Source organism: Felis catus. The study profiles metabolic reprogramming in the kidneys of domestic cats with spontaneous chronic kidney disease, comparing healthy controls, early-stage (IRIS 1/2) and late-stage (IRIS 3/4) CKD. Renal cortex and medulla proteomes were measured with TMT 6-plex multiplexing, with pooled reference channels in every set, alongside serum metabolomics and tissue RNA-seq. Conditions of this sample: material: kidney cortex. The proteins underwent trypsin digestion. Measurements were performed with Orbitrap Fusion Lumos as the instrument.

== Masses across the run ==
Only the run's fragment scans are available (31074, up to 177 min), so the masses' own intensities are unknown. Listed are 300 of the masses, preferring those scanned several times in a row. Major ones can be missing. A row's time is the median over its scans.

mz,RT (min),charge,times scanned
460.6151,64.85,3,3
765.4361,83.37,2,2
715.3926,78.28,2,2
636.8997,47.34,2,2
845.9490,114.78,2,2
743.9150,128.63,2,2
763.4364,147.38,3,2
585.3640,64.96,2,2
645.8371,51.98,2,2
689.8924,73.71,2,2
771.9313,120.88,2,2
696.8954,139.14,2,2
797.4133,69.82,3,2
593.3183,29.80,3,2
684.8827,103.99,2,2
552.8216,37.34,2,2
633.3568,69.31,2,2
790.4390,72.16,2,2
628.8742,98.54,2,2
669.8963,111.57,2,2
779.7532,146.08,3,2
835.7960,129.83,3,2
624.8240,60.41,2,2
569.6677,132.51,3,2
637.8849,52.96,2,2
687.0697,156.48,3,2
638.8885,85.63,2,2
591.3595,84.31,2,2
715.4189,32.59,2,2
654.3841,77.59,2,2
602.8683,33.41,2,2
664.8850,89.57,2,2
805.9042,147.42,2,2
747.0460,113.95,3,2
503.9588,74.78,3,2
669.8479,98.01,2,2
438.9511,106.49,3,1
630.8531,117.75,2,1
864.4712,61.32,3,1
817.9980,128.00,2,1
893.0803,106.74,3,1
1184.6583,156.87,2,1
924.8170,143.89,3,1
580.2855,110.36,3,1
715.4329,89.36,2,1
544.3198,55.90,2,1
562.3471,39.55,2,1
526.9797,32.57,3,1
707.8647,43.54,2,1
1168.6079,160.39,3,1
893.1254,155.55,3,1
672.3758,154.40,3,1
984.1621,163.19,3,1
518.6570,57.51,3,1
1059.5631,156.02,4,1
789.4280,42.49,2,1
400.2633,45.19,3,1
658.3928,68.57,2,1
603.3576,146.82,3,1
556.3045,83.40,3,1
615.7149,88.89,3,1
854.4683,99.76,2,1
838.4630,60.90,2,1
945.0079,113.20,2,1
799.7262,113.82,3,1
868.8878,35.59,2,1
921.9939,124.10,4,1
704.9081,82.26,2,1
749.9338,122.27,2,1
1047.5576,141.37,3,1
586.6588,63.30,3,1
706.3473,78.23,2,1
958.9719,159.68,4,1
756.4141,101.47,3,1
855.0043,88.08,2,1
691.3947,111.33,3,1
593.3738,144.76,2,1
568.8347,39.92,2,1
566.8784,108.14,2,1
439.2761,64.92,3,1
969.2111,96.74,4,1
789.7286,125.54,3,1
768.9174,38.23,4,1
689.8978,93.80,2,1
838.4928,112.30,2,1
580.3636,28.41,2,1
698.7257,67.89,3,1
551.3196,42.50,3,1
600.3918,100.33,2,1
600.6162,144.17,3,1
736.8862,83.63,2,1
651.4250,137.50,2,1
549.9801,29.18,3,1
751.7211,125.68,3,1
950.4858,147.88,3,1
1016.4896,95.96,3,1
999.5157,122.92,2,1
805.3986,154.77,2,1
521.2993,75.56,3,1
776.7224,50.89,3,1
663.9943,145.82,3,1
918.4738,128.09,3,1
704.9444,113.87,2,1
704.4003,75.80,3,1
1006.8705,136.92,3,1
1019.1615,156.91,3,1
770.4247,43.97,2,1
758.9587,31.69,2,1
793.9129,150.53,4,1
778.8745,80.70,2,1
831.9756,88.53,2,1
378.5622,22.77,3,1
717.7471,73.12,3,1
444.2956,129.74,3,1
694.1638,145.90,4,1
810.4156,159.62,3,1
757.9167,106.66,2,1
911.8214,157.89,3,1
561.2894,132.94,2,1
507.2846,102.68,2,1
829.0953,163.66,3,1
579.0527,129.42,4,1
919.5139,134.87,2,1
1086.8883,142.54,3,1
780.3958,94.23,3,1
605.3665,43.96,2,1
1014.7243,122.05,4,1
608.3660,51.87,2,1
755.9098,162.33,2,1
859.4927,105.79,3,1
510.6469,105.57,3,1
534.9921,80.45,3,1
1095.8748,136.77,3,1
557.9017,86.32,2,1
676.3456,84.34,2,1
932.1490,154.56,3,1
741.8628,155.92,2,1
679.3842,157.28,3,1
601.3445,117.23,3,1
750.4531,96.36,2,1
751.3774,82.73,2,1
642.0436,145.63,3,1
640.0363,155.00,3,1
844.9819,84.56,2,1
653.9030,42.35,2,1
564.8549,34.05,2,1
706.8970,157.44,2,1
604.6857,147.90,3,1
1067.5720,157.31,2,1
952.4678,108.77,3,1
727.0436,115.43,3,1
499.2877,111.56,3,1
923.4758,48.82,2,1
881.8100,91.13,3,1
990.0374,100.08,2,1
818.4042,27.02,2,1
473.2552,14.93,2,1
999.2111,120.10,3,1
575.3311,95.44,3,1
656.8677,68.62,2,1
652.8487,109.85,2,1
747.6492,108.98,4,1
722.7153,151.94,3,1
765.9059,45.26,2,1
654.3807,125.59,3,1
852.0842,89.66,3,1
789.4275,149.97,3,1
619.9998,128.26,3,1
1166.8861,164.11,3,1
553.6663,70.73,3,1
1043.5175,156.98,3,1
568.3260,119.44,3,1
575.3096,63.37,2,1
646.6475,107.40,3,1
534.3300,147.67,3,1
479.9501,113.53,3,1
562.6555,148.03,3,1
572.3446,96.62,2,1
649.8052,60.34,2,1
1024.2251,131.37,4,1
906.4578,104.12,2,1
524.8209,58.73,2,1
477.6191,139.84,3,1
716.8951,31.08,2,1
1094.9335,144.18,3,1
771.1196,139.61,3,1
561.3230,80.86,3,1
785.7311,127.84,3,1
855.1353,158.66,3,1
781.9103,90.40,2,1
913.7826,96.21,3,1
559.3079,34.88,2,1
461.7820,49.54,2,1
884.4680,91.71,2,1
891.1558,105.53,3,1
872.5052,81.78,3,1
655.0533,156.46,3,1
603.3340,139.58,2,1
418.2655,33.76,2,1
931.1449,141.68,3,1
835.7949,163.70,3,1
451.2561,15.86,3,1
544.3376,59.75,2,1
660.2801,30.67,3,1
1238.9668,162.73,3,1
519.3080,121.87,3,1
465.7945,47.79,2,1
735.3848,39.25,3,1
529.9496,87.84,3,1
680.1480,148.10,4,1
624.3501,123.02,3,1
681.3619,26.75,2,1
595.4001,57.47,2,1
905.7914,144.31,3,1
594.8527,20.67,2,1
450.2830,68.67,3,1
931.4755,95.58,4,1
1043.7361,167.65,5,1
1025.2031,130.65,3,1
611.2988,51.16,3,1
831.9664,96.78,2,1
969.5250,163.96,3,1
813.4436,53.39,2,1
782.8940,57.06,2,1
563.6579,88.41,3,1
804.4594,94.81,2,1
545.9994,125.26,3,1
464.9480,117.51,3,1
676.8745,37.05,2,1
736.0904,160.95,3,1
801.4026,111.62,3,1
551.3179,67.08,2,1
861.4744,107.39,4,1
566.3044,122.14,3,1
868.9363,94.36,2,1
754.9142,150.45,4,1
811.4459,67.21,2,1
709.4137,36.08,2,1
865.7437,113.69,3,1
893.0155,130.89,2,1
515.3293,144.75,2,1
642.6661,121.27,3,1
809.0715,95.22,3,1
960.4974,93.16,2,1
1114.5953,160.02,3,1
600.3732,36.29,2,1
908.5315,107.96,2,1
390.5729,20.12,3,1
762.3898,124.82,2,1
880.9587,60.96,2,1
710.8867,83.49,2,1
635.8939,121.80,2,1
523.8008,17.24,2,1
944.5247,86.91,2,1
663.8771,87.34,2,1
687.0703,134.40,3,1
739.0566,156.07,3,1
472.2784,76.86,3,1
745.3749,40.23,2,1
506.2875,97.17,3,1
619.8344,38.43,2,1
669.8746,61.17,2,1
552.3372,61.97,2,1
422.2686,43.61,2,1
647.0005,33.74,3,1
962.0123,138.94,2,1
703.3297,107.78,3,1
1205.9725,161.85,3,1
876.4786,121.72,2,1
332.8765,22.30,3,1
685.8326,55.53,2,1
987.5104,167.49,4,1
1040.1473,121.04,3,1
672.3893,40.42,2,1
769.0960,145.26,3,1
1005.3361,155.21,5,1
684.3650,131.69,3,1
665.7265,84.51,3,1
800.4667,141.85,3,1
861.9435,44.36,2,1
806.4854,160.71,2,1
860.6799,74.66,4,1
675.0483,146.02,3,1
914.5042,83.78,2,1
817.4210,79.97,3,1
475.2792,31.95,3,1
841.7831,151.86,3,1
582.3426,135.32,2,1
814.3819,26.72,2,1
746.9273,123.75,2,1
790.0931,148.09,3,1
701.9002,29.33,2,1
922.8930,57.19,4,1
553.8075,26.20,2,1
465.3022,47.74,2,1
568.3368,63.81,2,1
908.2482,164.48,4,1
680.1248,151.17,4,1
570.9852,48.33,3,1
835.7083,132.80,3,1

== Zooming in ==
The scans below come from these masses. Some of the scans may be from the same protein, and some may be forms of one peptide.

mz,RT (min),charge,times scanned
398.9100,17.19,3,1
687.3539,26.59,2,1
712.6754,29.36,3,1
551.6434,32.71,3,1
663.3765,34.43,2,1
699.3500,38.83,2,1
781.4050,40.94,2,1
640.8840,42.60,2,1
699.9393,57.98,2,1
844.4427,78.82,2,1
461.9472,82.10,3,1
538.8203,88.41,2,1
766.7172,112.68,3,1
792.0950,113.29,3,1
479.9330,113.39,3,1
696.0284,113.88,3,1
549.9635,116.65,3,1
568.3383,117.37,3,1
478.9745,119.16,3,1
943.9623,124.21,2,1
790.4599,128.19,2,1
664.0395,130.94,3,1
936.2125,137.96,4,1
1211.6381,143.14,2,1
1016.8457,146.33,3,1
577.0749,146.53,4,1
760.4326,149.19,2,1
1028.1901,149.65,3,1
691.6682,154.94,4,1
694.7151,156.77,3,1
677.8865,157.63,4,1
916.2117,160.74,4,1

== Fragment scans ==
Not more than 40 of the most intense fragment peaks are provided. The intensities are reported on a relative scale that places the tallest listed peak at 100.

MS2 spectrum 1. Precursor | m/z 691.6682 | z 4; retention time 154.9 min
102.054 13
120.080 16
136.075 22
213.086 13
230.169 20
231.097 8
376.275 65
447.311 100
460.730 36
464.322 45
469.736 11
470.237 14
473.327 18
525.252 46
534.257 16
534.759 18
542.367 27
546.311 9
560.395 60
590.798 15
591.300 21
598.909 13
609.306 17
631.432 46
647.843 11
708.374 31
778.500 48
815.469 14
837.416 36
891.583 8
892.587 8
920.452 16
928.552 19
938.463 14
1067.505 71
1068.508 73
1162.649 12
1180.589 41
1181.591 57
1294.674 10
Shortlist: {"[+229.1629]-ILEETLYAYELLGVPK[+229.1629]PK[+229.1629]": "90%"}
Explained peaks: 376.275 [y1]; 473.327 [y2]; 464.322 [y4^2]; 542.367 [y6^2]; 598.909 [y7^2]; 815.469 [b5]; 928.552 [b6]; 1162.649 [b8]; 102.054 [E immonium]; 136.075 [Y immonium]; 230.169 [whole tag]
Probably co-isolated: [+229.1629]-ESYVETELIFALAK[+229.1629] (3+), giving 447.311 [y2]; 560.395 [y3]; 609.306 [b3]; 631.432 [y4]; 708.374 [b4]; 778.500 [y5]; 837.416 [b5]; 891.583 [y6]; 938.463 [b6]; 1067.505 [b7]; 1180.589 [b8]

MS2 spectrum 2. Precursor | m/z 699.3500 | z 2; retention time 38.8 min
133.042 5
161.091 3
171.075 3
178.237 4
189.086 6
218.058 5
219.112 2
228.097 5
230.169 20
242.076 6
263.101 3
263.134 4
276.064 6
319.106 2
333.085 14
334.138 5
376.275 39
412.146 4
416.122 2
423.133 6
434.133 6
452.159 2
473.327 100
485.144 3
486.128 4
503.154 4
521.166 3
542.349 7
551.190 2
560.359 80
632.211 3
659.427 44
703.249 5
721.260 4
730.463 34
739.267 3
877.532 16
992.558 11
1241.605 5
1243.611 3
Shortlist: unassigned

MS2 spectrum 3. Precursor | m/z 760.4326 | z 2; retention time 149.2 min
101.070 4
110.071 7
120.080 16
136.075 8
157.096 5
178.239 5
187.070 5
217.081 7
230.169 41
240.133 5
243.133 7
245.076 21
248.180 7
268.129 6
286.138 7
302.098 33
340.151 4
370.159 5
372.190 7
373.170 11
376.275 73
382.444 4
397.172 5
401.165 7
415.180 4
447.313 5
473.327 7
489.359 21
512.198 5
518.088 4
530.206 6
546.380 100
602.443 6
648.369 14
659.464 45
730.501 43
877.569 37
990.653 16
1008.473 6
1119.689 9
Shortlist: {"DEGVELFAIGIK[+229.1629]": "99%"}
Explained peaks: 376.275 [y1]; 489.359 [y2]; 546.380 [y3]; 659.464 [y4]; 730.501 [y5]; 877.569 [y6]; 990.653 [y7]; 1119.689 [y8]; 245.076 [b2]; 302.098 [b3]; 401.165 [b4]; 530.206 [b5]; 512.198 [b5-H2O]; 217.081 [a2]; 373.170 [a4]; 157.096 [int(GV)]; 187.070 [int(EG)]; 243.133 [int(EL)]; 268.129 [int(EGV-H2O)]; 286.138 [int(EGV)]; 415.180 [int(EGVE)]; 120.080 [F immonium]; 230.169 [whole tag]

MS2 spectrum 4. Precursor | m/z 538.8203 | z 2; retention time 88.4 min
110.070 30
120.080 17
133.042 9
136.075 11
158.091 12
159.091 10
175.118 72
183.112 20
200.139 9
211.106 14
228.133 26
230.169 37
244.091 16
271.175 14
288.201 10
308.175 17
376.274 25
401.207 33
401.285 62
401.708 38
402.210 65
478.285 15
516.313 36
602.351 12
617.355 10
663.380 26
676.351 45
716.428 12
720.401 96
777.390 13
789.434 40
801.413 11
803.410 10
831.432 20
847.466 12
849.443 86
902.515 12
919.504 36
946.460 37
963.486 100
Shortlist: {"[+229.1629]-MVSELLR": "98%"}
Explained peaks: 175.118 [y1]; 288.201 [y2]; 401.285 [y3]; 617.355 [y5]; 716.428 [y6]; 676.351 [b4]; 789.434 [b5]; 902.515 [b6]; 158.091 [y1-NH3]; 271.175 [y2-NH3]; 230.169 [whole tag]

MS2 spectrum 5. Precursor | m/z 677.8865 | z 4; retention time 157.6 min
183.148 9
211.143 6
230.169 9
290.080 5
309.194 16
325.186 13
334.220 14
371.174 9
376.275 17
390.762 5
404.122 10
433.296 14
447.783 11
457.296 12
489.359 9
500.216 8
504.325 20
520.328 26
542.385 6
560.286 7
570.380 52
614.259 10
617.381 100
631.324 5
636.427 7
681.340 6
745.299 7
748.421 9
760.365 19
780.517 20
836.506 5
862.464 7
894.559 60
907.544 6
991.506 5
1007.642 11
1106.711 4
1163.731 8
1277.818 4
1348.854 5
Shortlist: {"[+229.1629]-LNLPINIVGLAPLC[+57.0215]ENMPSGK[+229.1629]": "99%"}
Explained peaks: 376.275 [y1]; 433.296 [y2]; 520.328 [y3]; 617.381 [y4]; 309.194 [y4^2]; 748.421 [y5]; 862.464 [y6]; 991.506 [y7]; 681.340 [y10^2]; 457.296 [b2]; 570.380 [b3]; 780.517 [b5]; 894.559 [b6]; 1007.642 [b7]; 1106.711 [b8]; 1163.731 [b9]; 542.385 [a3]; 183.148 [int(LP-CO)]; 211.143 [int(LP)]; 290.080 [int(C[+57.0215]E)]; 325.186 [int(NLP)]; 371.174 [int(PLC[+57.0215])]; 404.122 [int(C[+57.0215]EN)]; 500.216 [int(PLC[+57.0215]E)]; 614.259 [int(PLC[+57.0215]EN)]; 745.299 [int(PLC[+57.0215]ENM)]; 230.169 [whole tag]

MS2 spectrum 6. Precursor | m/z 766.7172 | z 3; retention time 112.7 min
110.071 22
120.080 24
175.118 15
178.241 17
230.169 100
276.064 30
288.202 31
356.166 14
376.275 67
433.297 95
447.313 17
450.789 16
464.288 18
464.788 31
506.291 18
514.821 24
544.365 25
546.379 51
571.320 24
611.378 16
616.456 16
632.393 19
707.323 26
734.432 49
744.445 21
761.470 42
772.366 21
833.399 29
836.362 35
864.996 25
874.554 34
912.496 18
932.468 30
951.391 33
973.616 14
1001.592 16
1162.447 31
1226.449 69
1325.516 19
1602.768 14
Shortlist: {"[+229.1629]-M[+15.9949]SNEEDC[+57.0215]DVVINTLGK[+229.1629]": "99%"}
Explained peaks: 376.275 [y1]; 433.297 [y2]; 546.379 [y3]; 761.470 [y5]; 874.554 [y6]; 973.616 [y7]; 707.323 [b4]; 836.362 [b5]; 951.391 [b6]; 1226.449 [b8]; 1325.516 [b9]; 744.445 [y5-NH3]; 772.366 [b5-CH4SO]; 1162.447 [b8-CH4SO]; 276.064 [int(DC[+57.0215])]; 230.169 [whole tag]

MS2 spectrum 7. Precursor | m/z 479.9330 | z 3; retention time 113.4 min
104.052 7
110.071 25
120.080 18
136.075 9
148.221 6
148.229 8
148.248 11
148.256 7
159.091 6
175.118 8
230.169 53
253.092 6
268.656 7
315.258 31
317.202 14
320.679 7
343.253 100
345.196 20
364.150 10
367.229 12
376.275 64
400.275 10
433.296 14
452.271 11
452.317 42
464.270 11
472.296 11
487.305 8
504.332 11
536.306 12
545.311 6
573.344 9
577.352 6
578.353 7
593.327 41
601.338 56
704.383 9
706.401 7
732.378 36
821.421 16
Shortlist: {"[+229.1629]-LEEMLGC[+57.0215]K[+229.1629]": "99%"}
Explained peaks: 376.275 [y1]; 536.306 [y2]; 268.656 [y2^2]; 593.327 [y3]; 343.253 [b1]; 472.296 [b2]; 601.338 [b3]; 732.378 [b4]; 345.196 [y4-NH3^2]; 315.258 [a1]; 573.344 [a3]; 704.383 [a4]; 104.052 [M immonium]; 230.169 [whole tag]

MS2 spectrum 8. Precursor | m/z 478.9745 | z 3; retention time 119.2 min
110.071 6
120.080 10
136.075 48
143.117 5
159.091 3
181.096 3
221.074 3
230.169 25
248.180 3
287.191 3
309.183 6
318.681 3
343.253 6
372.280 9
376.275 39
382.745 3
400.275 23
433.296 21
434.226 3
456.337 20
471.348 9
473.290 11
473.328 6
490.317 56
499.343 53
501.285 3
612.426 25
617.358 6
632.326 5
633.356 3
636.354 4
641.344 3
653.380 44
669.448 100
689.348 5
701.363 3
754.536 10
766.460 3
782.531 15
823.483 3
Shortlist: {"[+229.1629]-GLVLGIYNK[+229.1629]": "99%"}
Explained peaks: 376.275 [y1]; 490.317 [y2]; 653.380 [y3]; 766.460 [y4]; 823.483 [y5]; 287.191 [b1]; 400.275 [b2]; 499.343 [b3]; 612.426 [b4]; 669.448 [b5]; 782.531 [b6]; 636.354 [y3-NH3]; 318.681 [y3-NH3^2]; 372.280 [a2]; 471.348 [a3]; 754.536 [a6]; 136.075 [Y immonium]; 230.169 [whole tag]

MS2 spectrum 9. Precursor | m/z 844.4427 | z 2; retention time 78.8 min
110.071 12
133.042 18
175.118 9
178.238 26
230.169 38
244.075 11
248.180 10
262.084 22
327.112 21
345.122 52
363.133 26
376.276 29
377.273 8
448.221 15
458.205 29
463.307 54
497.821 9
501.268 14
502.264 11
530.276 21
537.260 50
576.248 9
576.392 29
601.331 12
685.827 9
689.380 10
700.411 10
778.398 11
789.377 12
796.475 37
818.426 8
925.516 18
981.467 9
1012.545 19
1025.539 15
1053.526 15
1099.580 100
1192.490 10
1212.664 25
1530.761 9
Shortlist: {"C[+57.0215]TTLISSEGYISK[+229.1629]": "99%"}
Explained peaks: 376.276 [y1]; 463.307 [y2]; 576.392 [y3]; 796.475 [y5]; 925.516 [y6]; 1012.545 [y7]; 1099.580 [y8]; 1212.664 [y9]; 262.084 [b2]; 363.133 [b3]; 244.075 [b2-H2O]; 345.122 [b3-H2O]; 458.205 [b4-H2O]; 133.042 [a1]; 230.169 [whole tag]

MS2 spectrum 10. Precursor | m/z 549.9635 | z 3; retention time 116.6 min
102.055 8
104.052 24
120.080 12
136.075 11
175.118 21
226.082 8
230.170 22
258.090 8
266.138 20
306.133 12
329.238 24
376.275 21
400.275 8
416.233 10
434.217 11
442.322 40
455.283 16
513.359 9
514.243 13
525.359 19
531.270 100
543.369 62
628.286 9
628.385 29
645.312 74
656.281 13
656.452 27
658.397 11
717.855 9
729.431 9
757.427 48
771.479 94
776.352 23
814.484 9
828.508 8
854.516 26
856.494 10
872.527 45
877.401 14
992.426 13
Shortlist: {"[+229.1629]-VLTLDTMNPC[+57.0215]VR": "99%"}
Explained peaks: 175.118 [y1]; 434.217 [y3]; 531.270 [y4]; 266.138 [y4^2]; 645.312 [y5]; 776.352 [y6]; 877.401 [y7]; 992.426 [y8]; 329.238 [b1]; 442.322 [b2]; 543.369 [b3]; 656.452 [b4]; 771.479 [b5]; 872.527 [b6]; 514.243 [y4-NH3]; 628.286 [y5-NH3]; 525.359 [b3-H2O]; 854.516 [b6-H2O]; 258.090 [int(PC[+57.0215])]; 104.052 [M immonium]; 230.170 [whole tag]

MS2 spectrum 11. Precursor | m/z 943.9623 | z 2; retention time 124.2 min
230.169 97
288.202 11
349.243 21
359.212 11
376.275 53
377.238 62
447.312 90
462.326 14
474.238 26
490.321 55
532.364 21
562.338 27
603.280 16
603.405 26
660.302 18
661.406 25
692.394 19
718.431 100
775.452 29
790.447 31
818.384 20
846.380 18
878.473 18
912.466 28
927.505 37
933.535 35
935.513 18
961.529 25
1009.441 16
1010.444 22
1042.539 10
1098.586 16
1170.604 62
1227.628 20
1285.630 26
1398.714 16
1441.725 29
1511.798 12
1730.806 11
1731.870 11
Shortlist: {"[+229.1629]-EDEGWYWC[+57.0215]GVK[+229.1629]": "99%"}
Explained peaks: 376.275 [y1]; 532.364 [y3]; 692.394 [y4]; 878.473 [y5]; 359.212 [b1]; 474.238 [b2]; 603.280 [b3]; 660.302 [b4]; 846.380 [b5]; 1009.441 [b6]; 818.384 [a5]; 230.169 [whole tag]

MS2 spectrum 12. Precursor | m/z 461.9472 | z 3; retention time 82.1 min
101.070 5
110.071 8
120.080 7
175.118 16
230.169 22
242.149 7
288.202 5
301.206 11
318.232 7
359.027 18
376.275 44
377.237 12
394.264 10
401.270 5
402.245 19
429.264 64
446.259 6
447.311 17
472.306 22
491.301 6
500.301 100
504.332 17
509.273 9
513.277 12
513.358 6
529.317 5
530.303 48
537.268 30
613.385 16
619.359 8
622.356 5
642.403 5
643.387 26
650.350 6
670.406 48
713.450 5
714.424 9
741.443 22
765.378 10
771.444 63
Shortlist: {"[+229.1629]-AQALGALQNIR": "99%"}
Explained peaks: 175.118 [y1]; 288.202 [y2]; 402.245 [y3]; 530.303 [y4]; 643.387 [y5]; 714.424 [y6]; 771.444 [y7]; 301.206 [b1]; 429.264 [b2]; 500.301 [b3]; 613.385 [b4]; 670.406 [b5]; 741.443 [b6]; 513.277 [y4-NH3]; 401.270 [a2]; 472.306 [a3]; 713.450 [a6]; 242.149 [int(LQ)]; 101.070 [Q immonium]; 230.169 [whole tag]

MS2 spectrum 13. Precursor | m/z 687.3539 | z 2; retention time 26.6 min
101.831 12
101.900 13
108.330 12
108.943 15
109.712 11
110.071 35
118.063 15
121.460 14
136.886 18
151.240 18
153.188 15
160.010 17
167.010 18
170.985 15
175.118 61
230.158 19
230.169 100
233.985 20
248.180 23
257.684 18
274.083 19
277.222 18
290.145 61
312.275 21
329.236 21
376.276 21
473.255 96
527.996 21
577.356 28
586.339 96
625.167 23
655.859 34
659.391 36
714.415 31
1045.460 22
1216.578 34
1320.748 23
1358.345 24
Shortlist: {"[+229.1629]-VTFHPTGDDR": "98%"}
Explained peaks: 175.118 [y1]; 290.145 [y2]; 1045.460 [y9]; 329.236 [b1]; 577.356 [b3]; 714.415 [b4]; 110.071 [H immonium]; 230.169 [whole tag]

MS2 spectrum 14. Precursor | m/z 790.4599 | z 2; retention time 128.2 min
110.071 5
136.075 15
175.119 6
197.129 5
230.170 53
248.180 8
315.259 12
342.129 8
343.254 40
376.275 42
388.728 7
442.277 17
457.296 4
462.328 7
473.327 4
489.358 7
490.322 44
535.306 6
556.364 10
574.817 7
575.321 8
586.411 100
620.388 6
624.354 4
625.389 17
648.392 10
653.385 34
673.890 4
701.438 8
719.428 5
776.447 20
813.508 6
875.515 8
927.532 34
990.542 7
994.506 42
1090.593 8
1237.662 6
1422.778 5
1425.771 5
Shortlist: {"[+229.1629]-LFYPEDPIK[+229.1629]": "99%"}
Explained peaks: 376.275 [y1]; 489.358 [y2]; 586.411 [y3]; 701.438 [y4]; 927.532 [y6]; 1090.593 [y7]; 1237.662 [y8]; 343.254 [b1]; 490.322 [b2]; 653.385 [b3]; 994.506 [b6]; 315.259 [a1]; 462.328 [a2]; 625.389 [a3]; 342.129 [int(PED)]; 136.075 [Y immonium]; 230.170 [whole tag]

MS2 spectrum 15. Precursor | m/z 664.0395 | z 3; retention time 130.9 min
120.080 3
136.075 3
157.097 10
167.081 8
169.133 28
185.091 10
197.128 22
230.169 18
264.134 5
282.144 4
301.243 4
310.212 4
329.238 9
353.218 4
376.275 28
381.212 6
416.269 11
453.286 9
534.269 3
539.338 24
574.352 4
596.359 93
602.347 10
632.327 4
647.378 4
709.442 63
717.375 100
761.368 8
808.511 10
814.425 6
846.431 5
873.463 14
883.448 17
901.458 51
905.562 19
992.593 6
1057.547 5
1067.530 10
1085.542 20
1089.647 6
Shortlist: {"[+229.1629]-VSWDPSPSPVLGYK[+229.1629]": "99%"}
Explained peaks: 376.275 [y1]; 539.338 [y2]; 596.359 [y3]; 709.442 [y4]; 808.511 [y5]; 905.562 [y6]; 453.286 [y6^2]; 992.593 [y7]; 1089.647 [y8]; 329.238 [b1]; 416.269 [b2]; 602.347 [b3]; 717.375 [b4]; 814.425 [b5]; 901.458 [b6]; 1085.542 [b8]; 883.448 [b6-H2O]; 1067.530 [b8-H2O]; 301.243 [a1]; 574.352 [a3]; 873.463 [a6]; 1057.547 [a8]; 157.097 [int(PS-CO)]; 167.081 [int(PS-H2O)]; 169.133 [int(PV-CO)]; 185.091 [int(PS)]; 197.128 [int(PV)]; 264.134 [int(PSP-H2O)]; 282.144 [int(PSP)]; 310.212 [int(PVL)]; 381.212 [int(PSPV)]; 136.075 [Y immonium]; 230.169 [whole tag]

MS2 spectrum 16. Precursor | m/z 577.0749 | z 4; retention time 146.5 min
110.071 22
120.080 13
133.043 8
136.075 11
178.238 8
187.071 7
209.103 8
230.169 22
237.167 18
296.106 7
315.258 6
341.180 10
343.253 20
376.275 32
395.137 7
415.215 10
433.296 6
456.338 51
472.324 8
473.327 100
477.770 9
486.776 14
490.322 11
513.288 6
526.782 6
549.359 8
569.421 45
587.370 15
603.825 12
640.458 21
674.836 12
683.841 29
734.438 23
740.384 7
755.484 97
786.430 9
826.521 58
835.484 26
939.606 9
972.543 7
Shortlist: {"[+229.1629]-LILADALC[+57.0215]YAHTFNPK[+229.1629]": "99%"}
Explained peaks: 376.275 [y1]; 473.327 [y2]; 237.167 [y2^2]; 587.370 [y3]; 734.438 [y4]; 835.484 [y5]; 972.543 [y6]; 486.776 [y6^2]; 603.825 [y8^2]; 683.841 [y9^2]; 740.384 [y10^2]; 343.253 [b1]; 456.338 [b2]; 569.421 [b3]; 640.458 [b4]; 755.484 [b5]; 826.521 [b6]; 939.606 [b7]; 786.430 [b12^2]; 477.770 [y6-H2O^2]; 513.288 [y7-H2O^2]; 674.836 [y9-H2O^2]; 315.258 [a1]; 187.071 [int(AD)]; 209.103 [int(AH)]; 395.137 [int(C[+57.0215]YA)]; 110.071 [H immonium]; 120.080 [F immonium]; 133.043 [C(cam) immonium]; 136.075 [Y immonium]; 230.169 [whole tag]

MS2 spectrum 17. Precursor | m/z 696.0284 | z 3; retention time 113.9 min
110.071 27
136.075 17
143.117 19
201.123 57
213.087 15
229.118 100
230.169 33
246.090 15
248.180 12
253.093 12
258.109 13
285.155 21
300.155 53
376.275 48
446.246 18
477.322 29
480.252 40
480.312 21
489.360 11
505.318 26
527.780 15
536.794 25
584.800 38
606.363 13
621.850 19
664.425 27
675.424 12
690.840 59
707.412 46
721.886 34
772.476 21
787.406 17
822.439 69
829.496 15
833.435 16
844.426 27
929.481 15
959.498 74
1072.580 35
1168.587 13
Shortlist: {"VEAVNMAEGIIHDTETK[+229.1629]": "99%"}
Explained peaks: 376.275 [y1]; 477.322 [y2]; 606.363 [y3]; 707.412 [y4]; 822.439 [y5]; 959.498 [y6]; 480.252 [y6^2]; 1072.580 [y7]; 536.794 [y7^2]; 621.850 [y9^2]; 721.886 [y11^2]; 787.406 [y12^2]; 844.426 [y13^2]; 929.481 [y15^2]; 229.118 [b2]; 300.155 [b3]; 201.123 [a2]; 246.090 [int(NM)]; 253.093 [int(HD)]; 258.109 [int(AEG)]; 285.155 [int(AVN)]; 110.071 [H immonium]; 230.169 [whole tag]

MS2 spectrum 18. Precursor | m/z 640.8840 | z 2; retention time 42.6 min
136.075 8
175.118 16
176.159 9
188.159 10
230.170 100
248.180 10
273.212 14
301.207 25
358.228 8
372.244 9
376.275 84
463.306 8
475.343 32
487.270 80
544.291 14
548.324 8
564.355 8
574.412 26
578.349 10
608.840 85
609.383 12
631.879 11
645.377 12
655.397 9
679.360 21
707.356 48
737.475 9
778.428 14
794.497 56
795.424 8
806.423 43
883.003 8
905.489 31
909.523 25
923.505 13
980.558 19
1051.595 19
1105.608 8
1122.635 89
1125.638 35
Shortlist: {"[+229.1629]-AADGYVVK[+229.1629]": "99%"}
Explained peaks: 376.275 [y1]; 475.343 [y2]; 574.412 [y3]; 737.475 [y4]; 794.497 [y5]; 909.523 [y6]; 980.558 [y7]; 301.207 [b1]; 372.244 [b2]; 487.270 [b3]; 544.291 [b4]; 707.356 [b5]; 806.423 [b6]; 905.489 [b7]; 273.212 [a1]; 679.360 [a5]; 778.428 [a6]; 631.879 [p-H2O^2]; 136.075 [Y immonium]; 230.170 [whole tag]

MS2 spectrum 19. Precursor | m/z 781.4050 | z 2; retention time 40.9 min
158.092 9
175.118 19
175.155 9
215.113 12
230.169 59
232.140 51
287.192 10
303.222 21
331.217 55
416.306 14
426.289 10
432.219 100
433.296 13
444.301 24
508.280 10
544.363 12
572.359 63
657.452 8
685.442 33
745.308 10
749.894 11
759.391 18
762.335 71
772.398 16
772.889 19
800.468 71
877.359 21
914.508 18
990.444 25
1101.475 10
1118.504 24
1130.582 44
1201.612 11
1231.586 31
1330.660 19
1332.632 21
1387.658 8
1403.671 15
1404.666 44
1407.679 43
Shortlist: {"[+229.1629]-TIQIDNTDAEGR": "99%"}
Explained peaks: 175.118 [y1]; 232.140 [y2]; 432.219 [y4]; 762.335 [y7]; 877.359 [y8]; 990.444 [y9]; 1118.504 [y10]; 1231.586 [y11]; 331.217 [b1]; 444.301 [b2]; 572.359 [b3]; 685.442 [b4]; 800.468 [b5]; 914.508 [b6]; 1130.582 [b8]; 1201.612 [b9]; 1330.660 [b10]; 158.092 [y1-NH3]; 215.113 [y2-NH3]; 745.308 [y7-NH3]; 1101.475 [y10-NH3]; 426.289 [b2-H2O]; 303.222 [a1]; 416.306 [a2]; 544.363 [a3]; 772.398 [p-H2O^2]; 772.889 [p-NH3^2]; 230.169 [whole tag]

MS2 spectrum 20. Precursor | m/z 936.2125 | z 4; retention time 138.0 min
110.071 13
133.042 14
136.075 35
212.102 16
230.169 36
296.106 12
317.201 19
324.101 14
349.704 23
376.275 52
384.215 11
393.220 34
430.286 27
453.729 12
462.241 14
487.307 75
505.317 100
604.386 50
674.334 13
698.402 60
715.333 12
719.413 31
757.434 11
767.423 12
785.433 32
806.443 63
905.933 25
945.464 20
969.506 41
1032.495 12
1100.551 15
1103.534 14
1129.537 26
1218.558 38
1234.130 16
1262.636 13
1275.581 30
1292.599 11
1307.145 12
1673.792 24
Shortlist: no reliable match

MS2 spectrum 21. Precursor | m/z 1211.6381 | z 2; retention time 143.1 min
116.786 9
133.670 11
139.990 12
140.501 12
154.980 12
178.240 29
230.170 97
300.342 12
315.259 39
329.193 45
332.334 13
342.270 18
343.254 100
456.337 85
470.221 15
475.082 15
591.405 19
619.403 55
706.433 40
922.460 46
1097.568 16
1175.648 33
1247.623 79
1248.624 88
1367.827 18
Shortlist: {"[+229.1629]-IIYSPTVGDPIDEYTTVPGR": "90%"}
Explained peaks: 329.193 [y3]; 922.460 [y8]; 1247.623 [y11]; 343.254 [b1]; 456.337 [b2]; 619.403 [b3]; 706.433 [b4]; 1175.648 [b9]; 315.259 [a1]; 591.405 [a3]; 470.221 [int(PTVGD)]; 230.170 [whole tag]; 1248.624 [y11 isotope]

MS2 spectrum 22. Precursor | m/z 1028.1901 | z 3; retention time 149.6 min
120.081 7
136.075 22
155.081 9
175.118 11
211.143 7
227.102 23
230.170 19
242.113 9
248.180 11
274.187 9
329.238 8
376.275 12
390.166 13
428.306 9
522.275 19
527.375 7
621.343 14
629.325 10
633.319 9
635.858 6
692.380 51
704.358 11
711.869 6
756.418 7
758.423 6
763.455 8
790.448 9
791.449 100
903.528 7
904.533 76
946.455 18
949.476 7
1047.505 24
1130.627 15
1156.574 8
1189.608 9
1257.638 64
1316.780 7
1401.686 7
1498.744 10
Shortlist: {"[+229.1629]-YEVAVIPEYFSGPGSPLTGNAATEEVR": "99%"}
Explained peaks: 175.118 [y1]; 274.187 [y2]; 633.319 [y5]; 704.358 [y6]; 946.455 [y9]; 1047.505 [y10]; 1257.638 [y12]; 629.325 [y12^2]; 1401.686 [y14]; 1498.744 [y15]; 522.275 [b2]; 621.343 [b3]; 692.380 [b4]; 791.449 [b5]; 904.533 [b6]; 1130.627 [b8]; 763.455 [a5]; 155.081 [int(GP)]; 211.143 [int(IP)]; 227.102 [int(PE)]; 242.113 [int(SGP)]; 390.166 [int(PEY)]; 120.081 [F immonium]; 136.075 [Y immonium]; 230.170 [whole tag]

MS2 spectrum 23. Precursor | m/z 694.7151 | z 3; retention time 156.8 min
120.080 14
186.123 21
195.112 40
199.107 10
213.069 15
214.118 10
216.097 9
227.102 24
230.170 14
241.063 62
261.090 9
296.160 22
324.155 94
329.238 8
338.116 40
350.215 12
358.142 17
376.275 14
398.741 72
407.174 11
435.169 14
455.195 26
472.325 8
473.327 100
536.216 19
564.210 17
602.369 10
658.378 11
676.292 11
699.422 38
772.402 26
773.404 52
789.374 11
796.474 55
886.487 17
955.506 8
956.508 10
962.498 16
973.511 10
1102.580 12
Shortlist: unidentified

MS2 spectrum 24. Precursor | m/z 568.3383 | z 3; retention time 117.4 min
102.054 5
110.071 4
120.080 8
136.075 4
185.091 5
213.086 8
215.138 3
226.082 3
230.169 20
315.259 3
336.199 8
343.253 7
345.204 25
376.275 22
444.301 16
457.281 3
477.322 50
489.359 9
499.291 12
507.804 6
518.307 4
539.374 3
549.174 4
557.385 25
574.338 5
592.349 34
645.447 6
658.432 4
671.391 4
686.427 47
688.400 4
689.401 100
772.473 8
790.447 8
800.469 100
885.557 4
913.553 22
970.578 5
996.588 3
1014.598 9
Shortlist: {"[+229.1629]-ITLENLTPDTK[+229.1629]": "99%"}
Explained peaks: 376.275 [y1]; 477.322 [y2]; 592.349 [y3]; 689.401 [y4]; 345.204 [y4^2]; 790.447 [y5]; 343.253 [b1]; 444.301 [b2]; 557.385 [b3]; 686.427 [b4]; 800.469 [b5]; 913.553 [b6]; 1014.598 [b7]; 574.338 [y3-H2O]; 671.391 [y4-H2O]; 336.199 [y4-H2O^2]; 539.374 [b3-H2O]; 996.588 [b7-H2O]; 315.259 [a1]; 658.432 [a4]; 772.473 [a5]; 885.557 [a6]; 185.091 [int(PD-CO)]; 213.086 [int(PD)]; 215.138 [int(TL)]; 102.054 [E immonium]; 230.169 [whole tag]

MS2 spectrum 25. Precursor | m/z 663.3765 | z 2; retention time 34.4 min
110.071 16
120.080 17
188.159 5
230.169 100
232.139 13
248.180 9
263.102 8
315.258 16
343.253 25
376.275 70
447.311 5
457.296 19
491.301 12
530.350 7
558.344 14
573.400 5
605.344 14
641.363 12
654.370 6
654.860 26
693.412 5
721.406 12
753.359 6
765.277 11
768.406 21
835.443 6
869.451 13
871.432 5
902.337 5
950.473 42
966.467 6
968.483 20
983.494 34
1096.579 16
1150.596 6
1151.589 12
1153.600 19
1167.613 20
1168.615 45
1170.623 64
Shortlist: {"[+229.1629]-LNTYNDK[+229.1629]": "99%"}
Explained peaks: 376.275 [y1]; 491.301 [y2]; 605.344 [y3]; 768.406 [y4]; 869.451 [y5]; 983.494 [y6]; 343.253 [b1]; 457.296 [b2]; 558.344 [b3]; 721.406 [b4]; 835.443 [b5]; 950.473 [b6]; 966.467 [y6-NH3]; 315.258 [a1]; 530.350 [a3]; 693.412 [a4]; 654.370 [p-H2O^2]; 654.860 [p-NH3^2]; 230.169 [whole tag]

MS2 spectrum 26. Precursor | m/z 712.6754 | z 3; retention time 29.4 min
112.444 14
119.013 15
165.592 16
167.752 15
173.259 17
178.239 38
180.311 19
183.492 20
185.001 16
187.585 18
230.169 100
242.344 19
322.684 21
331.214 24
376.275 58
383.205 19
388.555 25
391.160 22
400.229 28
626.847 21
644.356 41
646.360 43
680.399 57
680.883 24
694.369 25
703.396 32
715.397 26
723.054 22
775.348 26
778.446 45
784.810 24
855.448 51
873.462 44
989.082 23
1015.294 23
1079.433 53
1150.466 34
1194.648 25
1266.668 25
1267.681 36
Shortlist: {"[+229.1629]-TGAGAGAASLAGSC[+57.0215]GC[+57.0215]GTPQR": "90%"}
Explained peaks: 400.229 [y3]; 775.348 [y7]; 1079.433 [y10]; 1150.466 [y11]; 331.214 [b1]; 644.356 [b6]; 715.397 [b7]; 873.462 [b9]; 383.205 [y3-NH3]; 855.448 [b9-H2O]; 230.169 [whole tag]

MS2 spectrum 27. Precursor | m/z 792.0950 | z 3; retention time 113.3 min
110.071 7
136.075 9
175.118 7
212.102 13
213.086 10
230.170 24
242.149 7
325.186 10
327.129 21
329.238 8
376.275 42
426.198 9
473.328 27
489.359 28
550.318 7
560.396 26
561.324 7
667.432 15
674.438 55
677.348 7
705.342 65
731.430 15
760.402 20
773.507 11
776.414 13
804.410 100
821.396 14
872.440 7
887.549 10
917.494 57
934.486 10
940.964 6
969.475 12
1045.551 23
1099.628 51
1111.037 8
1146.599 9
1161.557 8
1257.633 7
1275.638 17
Shortlist: {"[+229.1629]-VC[+57.0215]SEVLQTEPDNVNALK[+229.1629]": "99%"}
Explained peaks: 376.275 [y1]; 489.359 [y2]; 560.396 [y3]; 674.438 [y4]; 773.507 [y5]; 887.549 [y6]; 1099.628 [y8]; 550.318 [y8^2]; 329.238 [b1]; 705.342 [b4]; 804.410 [b5]; 917.494 [b6]; 1045.551 [b7]; 1146.599 [b8]; 1275.638 [b9]; 1257.633 [b9-H2O]; 677.348 [a4]; 776.414 [a5]; 213.086 [int(PD)]; 242.149 [int(LQ)]; 327.129 [int(PDN)]; 426.198 [int(PDNV)]; 230.170 [whole tag]

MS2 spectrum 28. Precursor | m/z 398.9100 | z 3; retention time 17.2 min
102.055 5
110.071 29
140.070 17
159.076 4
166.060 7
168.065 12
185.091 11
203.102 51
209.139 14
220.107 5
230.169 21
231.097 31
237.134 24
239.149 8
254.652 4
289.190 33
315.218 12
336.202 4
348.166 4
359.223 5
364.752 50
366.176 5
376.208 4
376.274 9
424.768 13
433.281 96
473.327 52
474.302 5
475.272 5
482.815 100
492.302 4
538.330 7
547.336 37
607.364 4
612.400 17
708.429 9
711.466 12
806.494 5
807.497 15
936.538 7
Shortlist: {"TEVHVRPK[+229.1629]": "99%"}
Explained peaks: 376.274 [y1]; 473.327 [y2]; 315.218 [y3^2]; 364.752 [y4^2]; 433.281 [y5^2]; 289.190 [y5^3]; 482.815 [y6^2]; 547.336 [y7^2]; 231.097 [b2]; 612.400 [y3-NH3]; 711.466 [y4-NH3]; 424.768 [y5-NH3^2]; 474.302 [y6-NH3^2]; 538.330 [y7-H2O^2]; 203.102 [a2]; 209.139 [int(VH-CO)]; 237.134 [int(VH)]; 336.202 [int(VHV)]; 348.166 [int(EVH-H2O)]; 366.176 [int(EVH)]; 492.302 [int(VHVR)]; 102.055 [E immonium]; 110.071 [H immonium]; 230.169 [whole tag]

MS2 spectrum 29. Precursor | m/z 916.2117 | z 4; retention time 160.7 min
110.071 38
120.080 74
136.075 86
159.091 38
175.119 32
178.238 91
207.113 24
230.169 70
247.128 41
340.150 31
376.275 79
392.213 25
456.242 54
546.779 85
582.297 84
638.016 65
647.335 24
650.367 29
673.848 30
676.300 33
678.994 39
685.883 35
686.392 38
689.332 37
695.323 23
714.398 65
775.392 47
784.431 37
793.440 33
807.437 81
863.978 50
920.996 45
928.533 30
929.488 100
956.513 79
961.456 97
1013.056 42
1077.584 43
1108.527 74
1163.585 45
Shortlist: {"[+229.1629]-GLNEGTQYALSVTALYASGAGDALFGEGATLEER selected as M+1": "60%"}
Explained peaks: 175.119 [y1]; 647.335 [y5]; 775.392 [y7]; 961.456 [y9]; 1108.527 [y10]; 929.488 [b7]; 1163.585 [b9]; 120.080 [F immonium]; 136.075 [Y immonium]; 230.169 [whole tag]

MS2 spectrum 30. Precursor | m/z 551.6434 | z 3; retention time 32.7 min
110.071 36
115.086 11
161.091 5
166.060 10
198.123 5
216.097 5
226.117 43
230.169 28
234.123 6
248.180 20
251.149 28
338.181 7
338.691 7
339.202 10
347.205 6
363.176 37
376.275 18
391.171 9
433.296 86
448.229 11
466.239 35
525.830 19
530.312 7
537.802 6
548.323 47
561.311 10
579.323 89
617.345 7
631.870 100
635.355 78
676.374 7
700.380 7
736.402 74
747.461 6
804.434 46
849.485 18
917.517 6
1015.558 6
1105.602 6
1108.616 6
Shortlist: {"IHSQIPQITSDGK[+229.1629]": "99%"}
Explained peaks: 376.275 [y1]; 433.296 [y2]; 548.323 [y3]; 635.355 [y4]; 736.402 [y5]; 849.485 [y6]; 537.802 [y8^2]; 251.149 [b2]; 338.181 [b3]; 466.239 [b4]; 579.323 [b5]; 676.374 [b6]; 338.691 [b6^2]; 804.434 [b7]; 917.517 [b8]; 1105.602 [b10]; 530.312 [y3-H2O]; 617.345 [y4-H2O]; 448.229 [b4-H2O]; 561.311 [b5-H2O]; 198.123 [int(PQ-CO)]; 216.097 [int(SQ)]; 226.117 [int(PQ)]; 339.202 [int(QIP)]; 110.071 [H immonium]; 230.169 [whole tag]

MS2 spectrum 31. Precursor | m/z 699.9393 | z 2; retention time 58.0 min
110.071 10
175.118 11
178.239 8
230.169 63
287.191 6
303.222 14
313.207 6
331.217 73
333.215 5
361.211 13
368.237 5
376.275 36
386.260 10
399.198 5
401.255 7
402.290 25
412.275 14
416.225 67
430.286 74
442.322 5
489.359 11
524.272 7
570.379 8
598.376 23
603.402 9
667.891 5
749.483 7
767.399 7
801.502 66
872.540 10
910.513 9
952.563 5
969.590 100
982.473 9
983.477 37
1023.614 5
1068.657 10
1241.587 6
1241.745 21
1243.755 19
Shortlist: {"[+229.1629]-TVPAPTNLK[+229.1629]": "99%"}
Explained peaks: 376.275 [y1]; 489.359 [y2]; 603.402 [y3]; 801.502 [y5]; 401.255 [y5^2]; 872.540 [y6]; 969.590 [y7]; 1068.657 [y8]; 331.217 [b1]; 430.286 [b2]; 598.376 [b4]; 910.513 [b7]; 952.563 [y7-NH3]; 412.275 [b2-H2O]; 303.222 [a1]; 402.290 [a2]; 570.379 [a4]; 230.169 [whole tag]

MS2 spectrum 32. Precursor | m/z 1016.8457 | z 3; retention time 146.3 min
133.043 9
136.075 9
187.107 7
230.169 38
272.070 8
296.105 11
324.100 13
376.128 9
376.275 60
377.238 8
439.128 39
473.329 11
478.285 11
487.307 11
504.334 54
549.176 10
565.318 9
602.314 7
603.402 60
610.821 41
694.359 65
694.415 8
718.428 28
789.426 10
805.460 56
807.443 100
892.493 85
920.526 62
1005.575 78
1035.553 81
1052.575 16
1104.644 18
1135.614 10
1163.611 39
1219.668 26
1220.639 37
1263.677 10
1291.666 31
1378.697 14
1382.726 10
Shortlist: {"[+229.1629]-FTSELLDQGASQC[+57.0215]YDVLSSDVQK[+229.1629]": "99%"}
Explained peaks: 376.275 [y1]; 504.334 [y2]; 603.402 [y3]; 718.428 [y4]; 805.460 [y5]; 892.493 [y6]; 1005.575 [y7]; 1104.644 [y8]; 1219.668 [y9]; 1382.726 [y10]; 377.238 [b1]; 478.285 [b2]; 565.318 [b3]; 694.359 [b4]; 807.443 [b5]; 920.526 [b6]; 1035.553 [b7]; 1163.611 [b8]; 1220.639 [b9]; 1291.666 [b10]; 1378.697 [b11]; 487.307 [y2-NH3]; 789.426 [b5-H2O]; 1135.614 [a8]; 1263.677 [a10]; 296.105 [int(C[+57.0215]Y-CO)]; 324.100 [int(C[+57.0215]Y)]; 376.128 [int(SQC[+57.0215])]; 439.128 [int(C[+57.0215]YD)]; 133.043 [C(cam) immonium]; 136.075 [Y immonium]; 230.169 [whole tag]

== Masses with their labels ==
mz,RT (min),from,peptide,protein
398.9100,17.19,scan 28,TEVHVRPK[+229.1629],LAP3
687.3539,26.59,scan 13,[+229.1629]-VTFHPTGDDR,COL12A1
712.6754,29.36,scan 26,[+229.1629]-TGAGAGAASLAGSC[+57.0215]GC[+57.0215]GTPQR,SUMF1
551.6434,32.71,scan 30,IHSQIPQITSDGK[+229.1629],DDX1
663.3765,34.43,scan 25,[+229.1629]-LNTYNDK[+229.1629],COL12A1
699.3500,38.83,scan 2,unlabelled,-
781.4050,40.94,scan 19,[+229.1629]-TIQIDNTDAEGR,LAP3
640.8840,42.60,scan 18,[+229.1629]-AADGYVVK[+229.1629],DDX1
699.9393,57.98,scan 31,[+229.1629]-TVPAPTNLK[+229.1629],COL12A1
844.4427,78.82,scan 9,C[+57.0215]TTLISSEGYISK[+229.1629],PIGR
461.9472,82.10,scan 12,[+229.1629]-AQALGALQNIR,COL12A1
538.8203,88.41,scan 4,[+229.1629]-MVSELLR,GNPAT
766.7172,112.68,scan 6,[+229.1629]-M[+15.9949]SNEEDC[+57.0215]DVVINTLGK[+229.1629],PIGR
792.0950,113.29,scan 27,[+229.1629]-VC[+57.0215]SEVLQTEPDNVNALK[+229.1629],DNAJC3
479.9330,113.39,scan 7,[+229.1629]-LEEMLGC[+57.0215]K[+229.1629],GNPAT
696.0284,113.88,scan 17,VEAVNMAEGIIHDTETK[+229.1629],HSPA9
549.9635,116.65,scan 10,[+229.1629]-VLTLDTMNPC[+57.0215]VR,GPT
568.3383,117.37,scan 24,[+229.1629]-ITLENLTPDTK[+229.1629],COL12A1
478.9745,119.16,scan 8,[+229.1629]-GLVLGIYNK[+229.1629],LAP3
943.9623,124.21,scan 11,[+229.1629]-EDEGWYWC[+57.0215]GVK[+229.1629],PIGR
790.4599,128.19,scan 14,[+229.1629]-LFYPEDPIK[+229.1629],PHYKPL
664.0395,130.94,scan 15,[+229.1629]-VSWDPSPSPVLGYK[+229.1629],COL12A1
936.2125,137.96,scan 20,unlabelled,-
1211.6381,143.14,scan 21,[+229.1629]-IIYSPTVGDPIDEYTTVPGR,COL12A1
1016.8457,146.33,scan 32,[+229.1629]-FTSELLDQGASQC[+57.0215]YDVLSSDVQK[+229.1629],GNPAT
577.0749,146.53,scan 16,[+229.1629]-LILADALC[+57.0215]YAHTFNPK[+229.1629],LAP3
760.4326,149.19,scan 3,DEGVELFAIGIK[+229.1629],COL12A1
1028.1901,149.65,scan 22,[+229.1629]-YEVAVIPEYFSGPGSPLTGNAATEEVR,COL12A1
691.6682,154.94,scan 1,[+229.1629]-ILEETLYAYELLGVPK[+229.1629]PK[+229.1629],GNPAT
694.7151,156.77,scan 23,unlabelled,-
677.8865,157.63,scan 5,[+229.1629]-LNLPINIVGLAPLC[+57.0215]ENMPSGK[+229.1629],LAP3
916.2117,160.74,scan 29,[+229.1629]-GLNEGTQYALSVTALYASGAGDALFGEGATLEER selected as M+1 (uncertain),"COL12A1, if the peptide is right"

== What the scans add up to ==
- Scans 1, 4, 7 and 32: 4 peptides of Dihydroxyacetone phosphate acyltransferase (GNPAT, A0ABI7XL19). These scans cover residues 196-202, 287-304, 607-629 and 662-669 of its 680 residues.
- Scans 3, 12, 13, 15, 21, 22, 24, 25 and 31: 9 peptides of Collagen type XII alpha 1 chain (COL12A1, A0ABI7XGY5). These scans cover residues 777-814, 1119-1128, 1325-1336, 1653-1661, 2056-2075, 2133-2146 and 2377-2394 of its 3062 residues. Scan 29 may belong here too.
- Scans 5, 8, 16, 19 and 28: 5 peptides of Cytosol aminopeptidase (LAP3, A0ABI7ZFA4). These scans cover residues 35-43, 230-237, 322-342 and 357-384 of its 519 residues.
- Scans 6, 9 and 11: 3 peptides of Polymeric immunoglobulin receptor (PIGR, A0ABI7W8F2). These scans cover residues 64-76, 273-288 and 536-546 of its 760 residues.
- Scans 18 and 30: 2 peptides of ATP-dependent RNA helicase (DDX1, A0ABI7X6H9). These scans cover residues 261-268 and 387-399 of its 740 residues.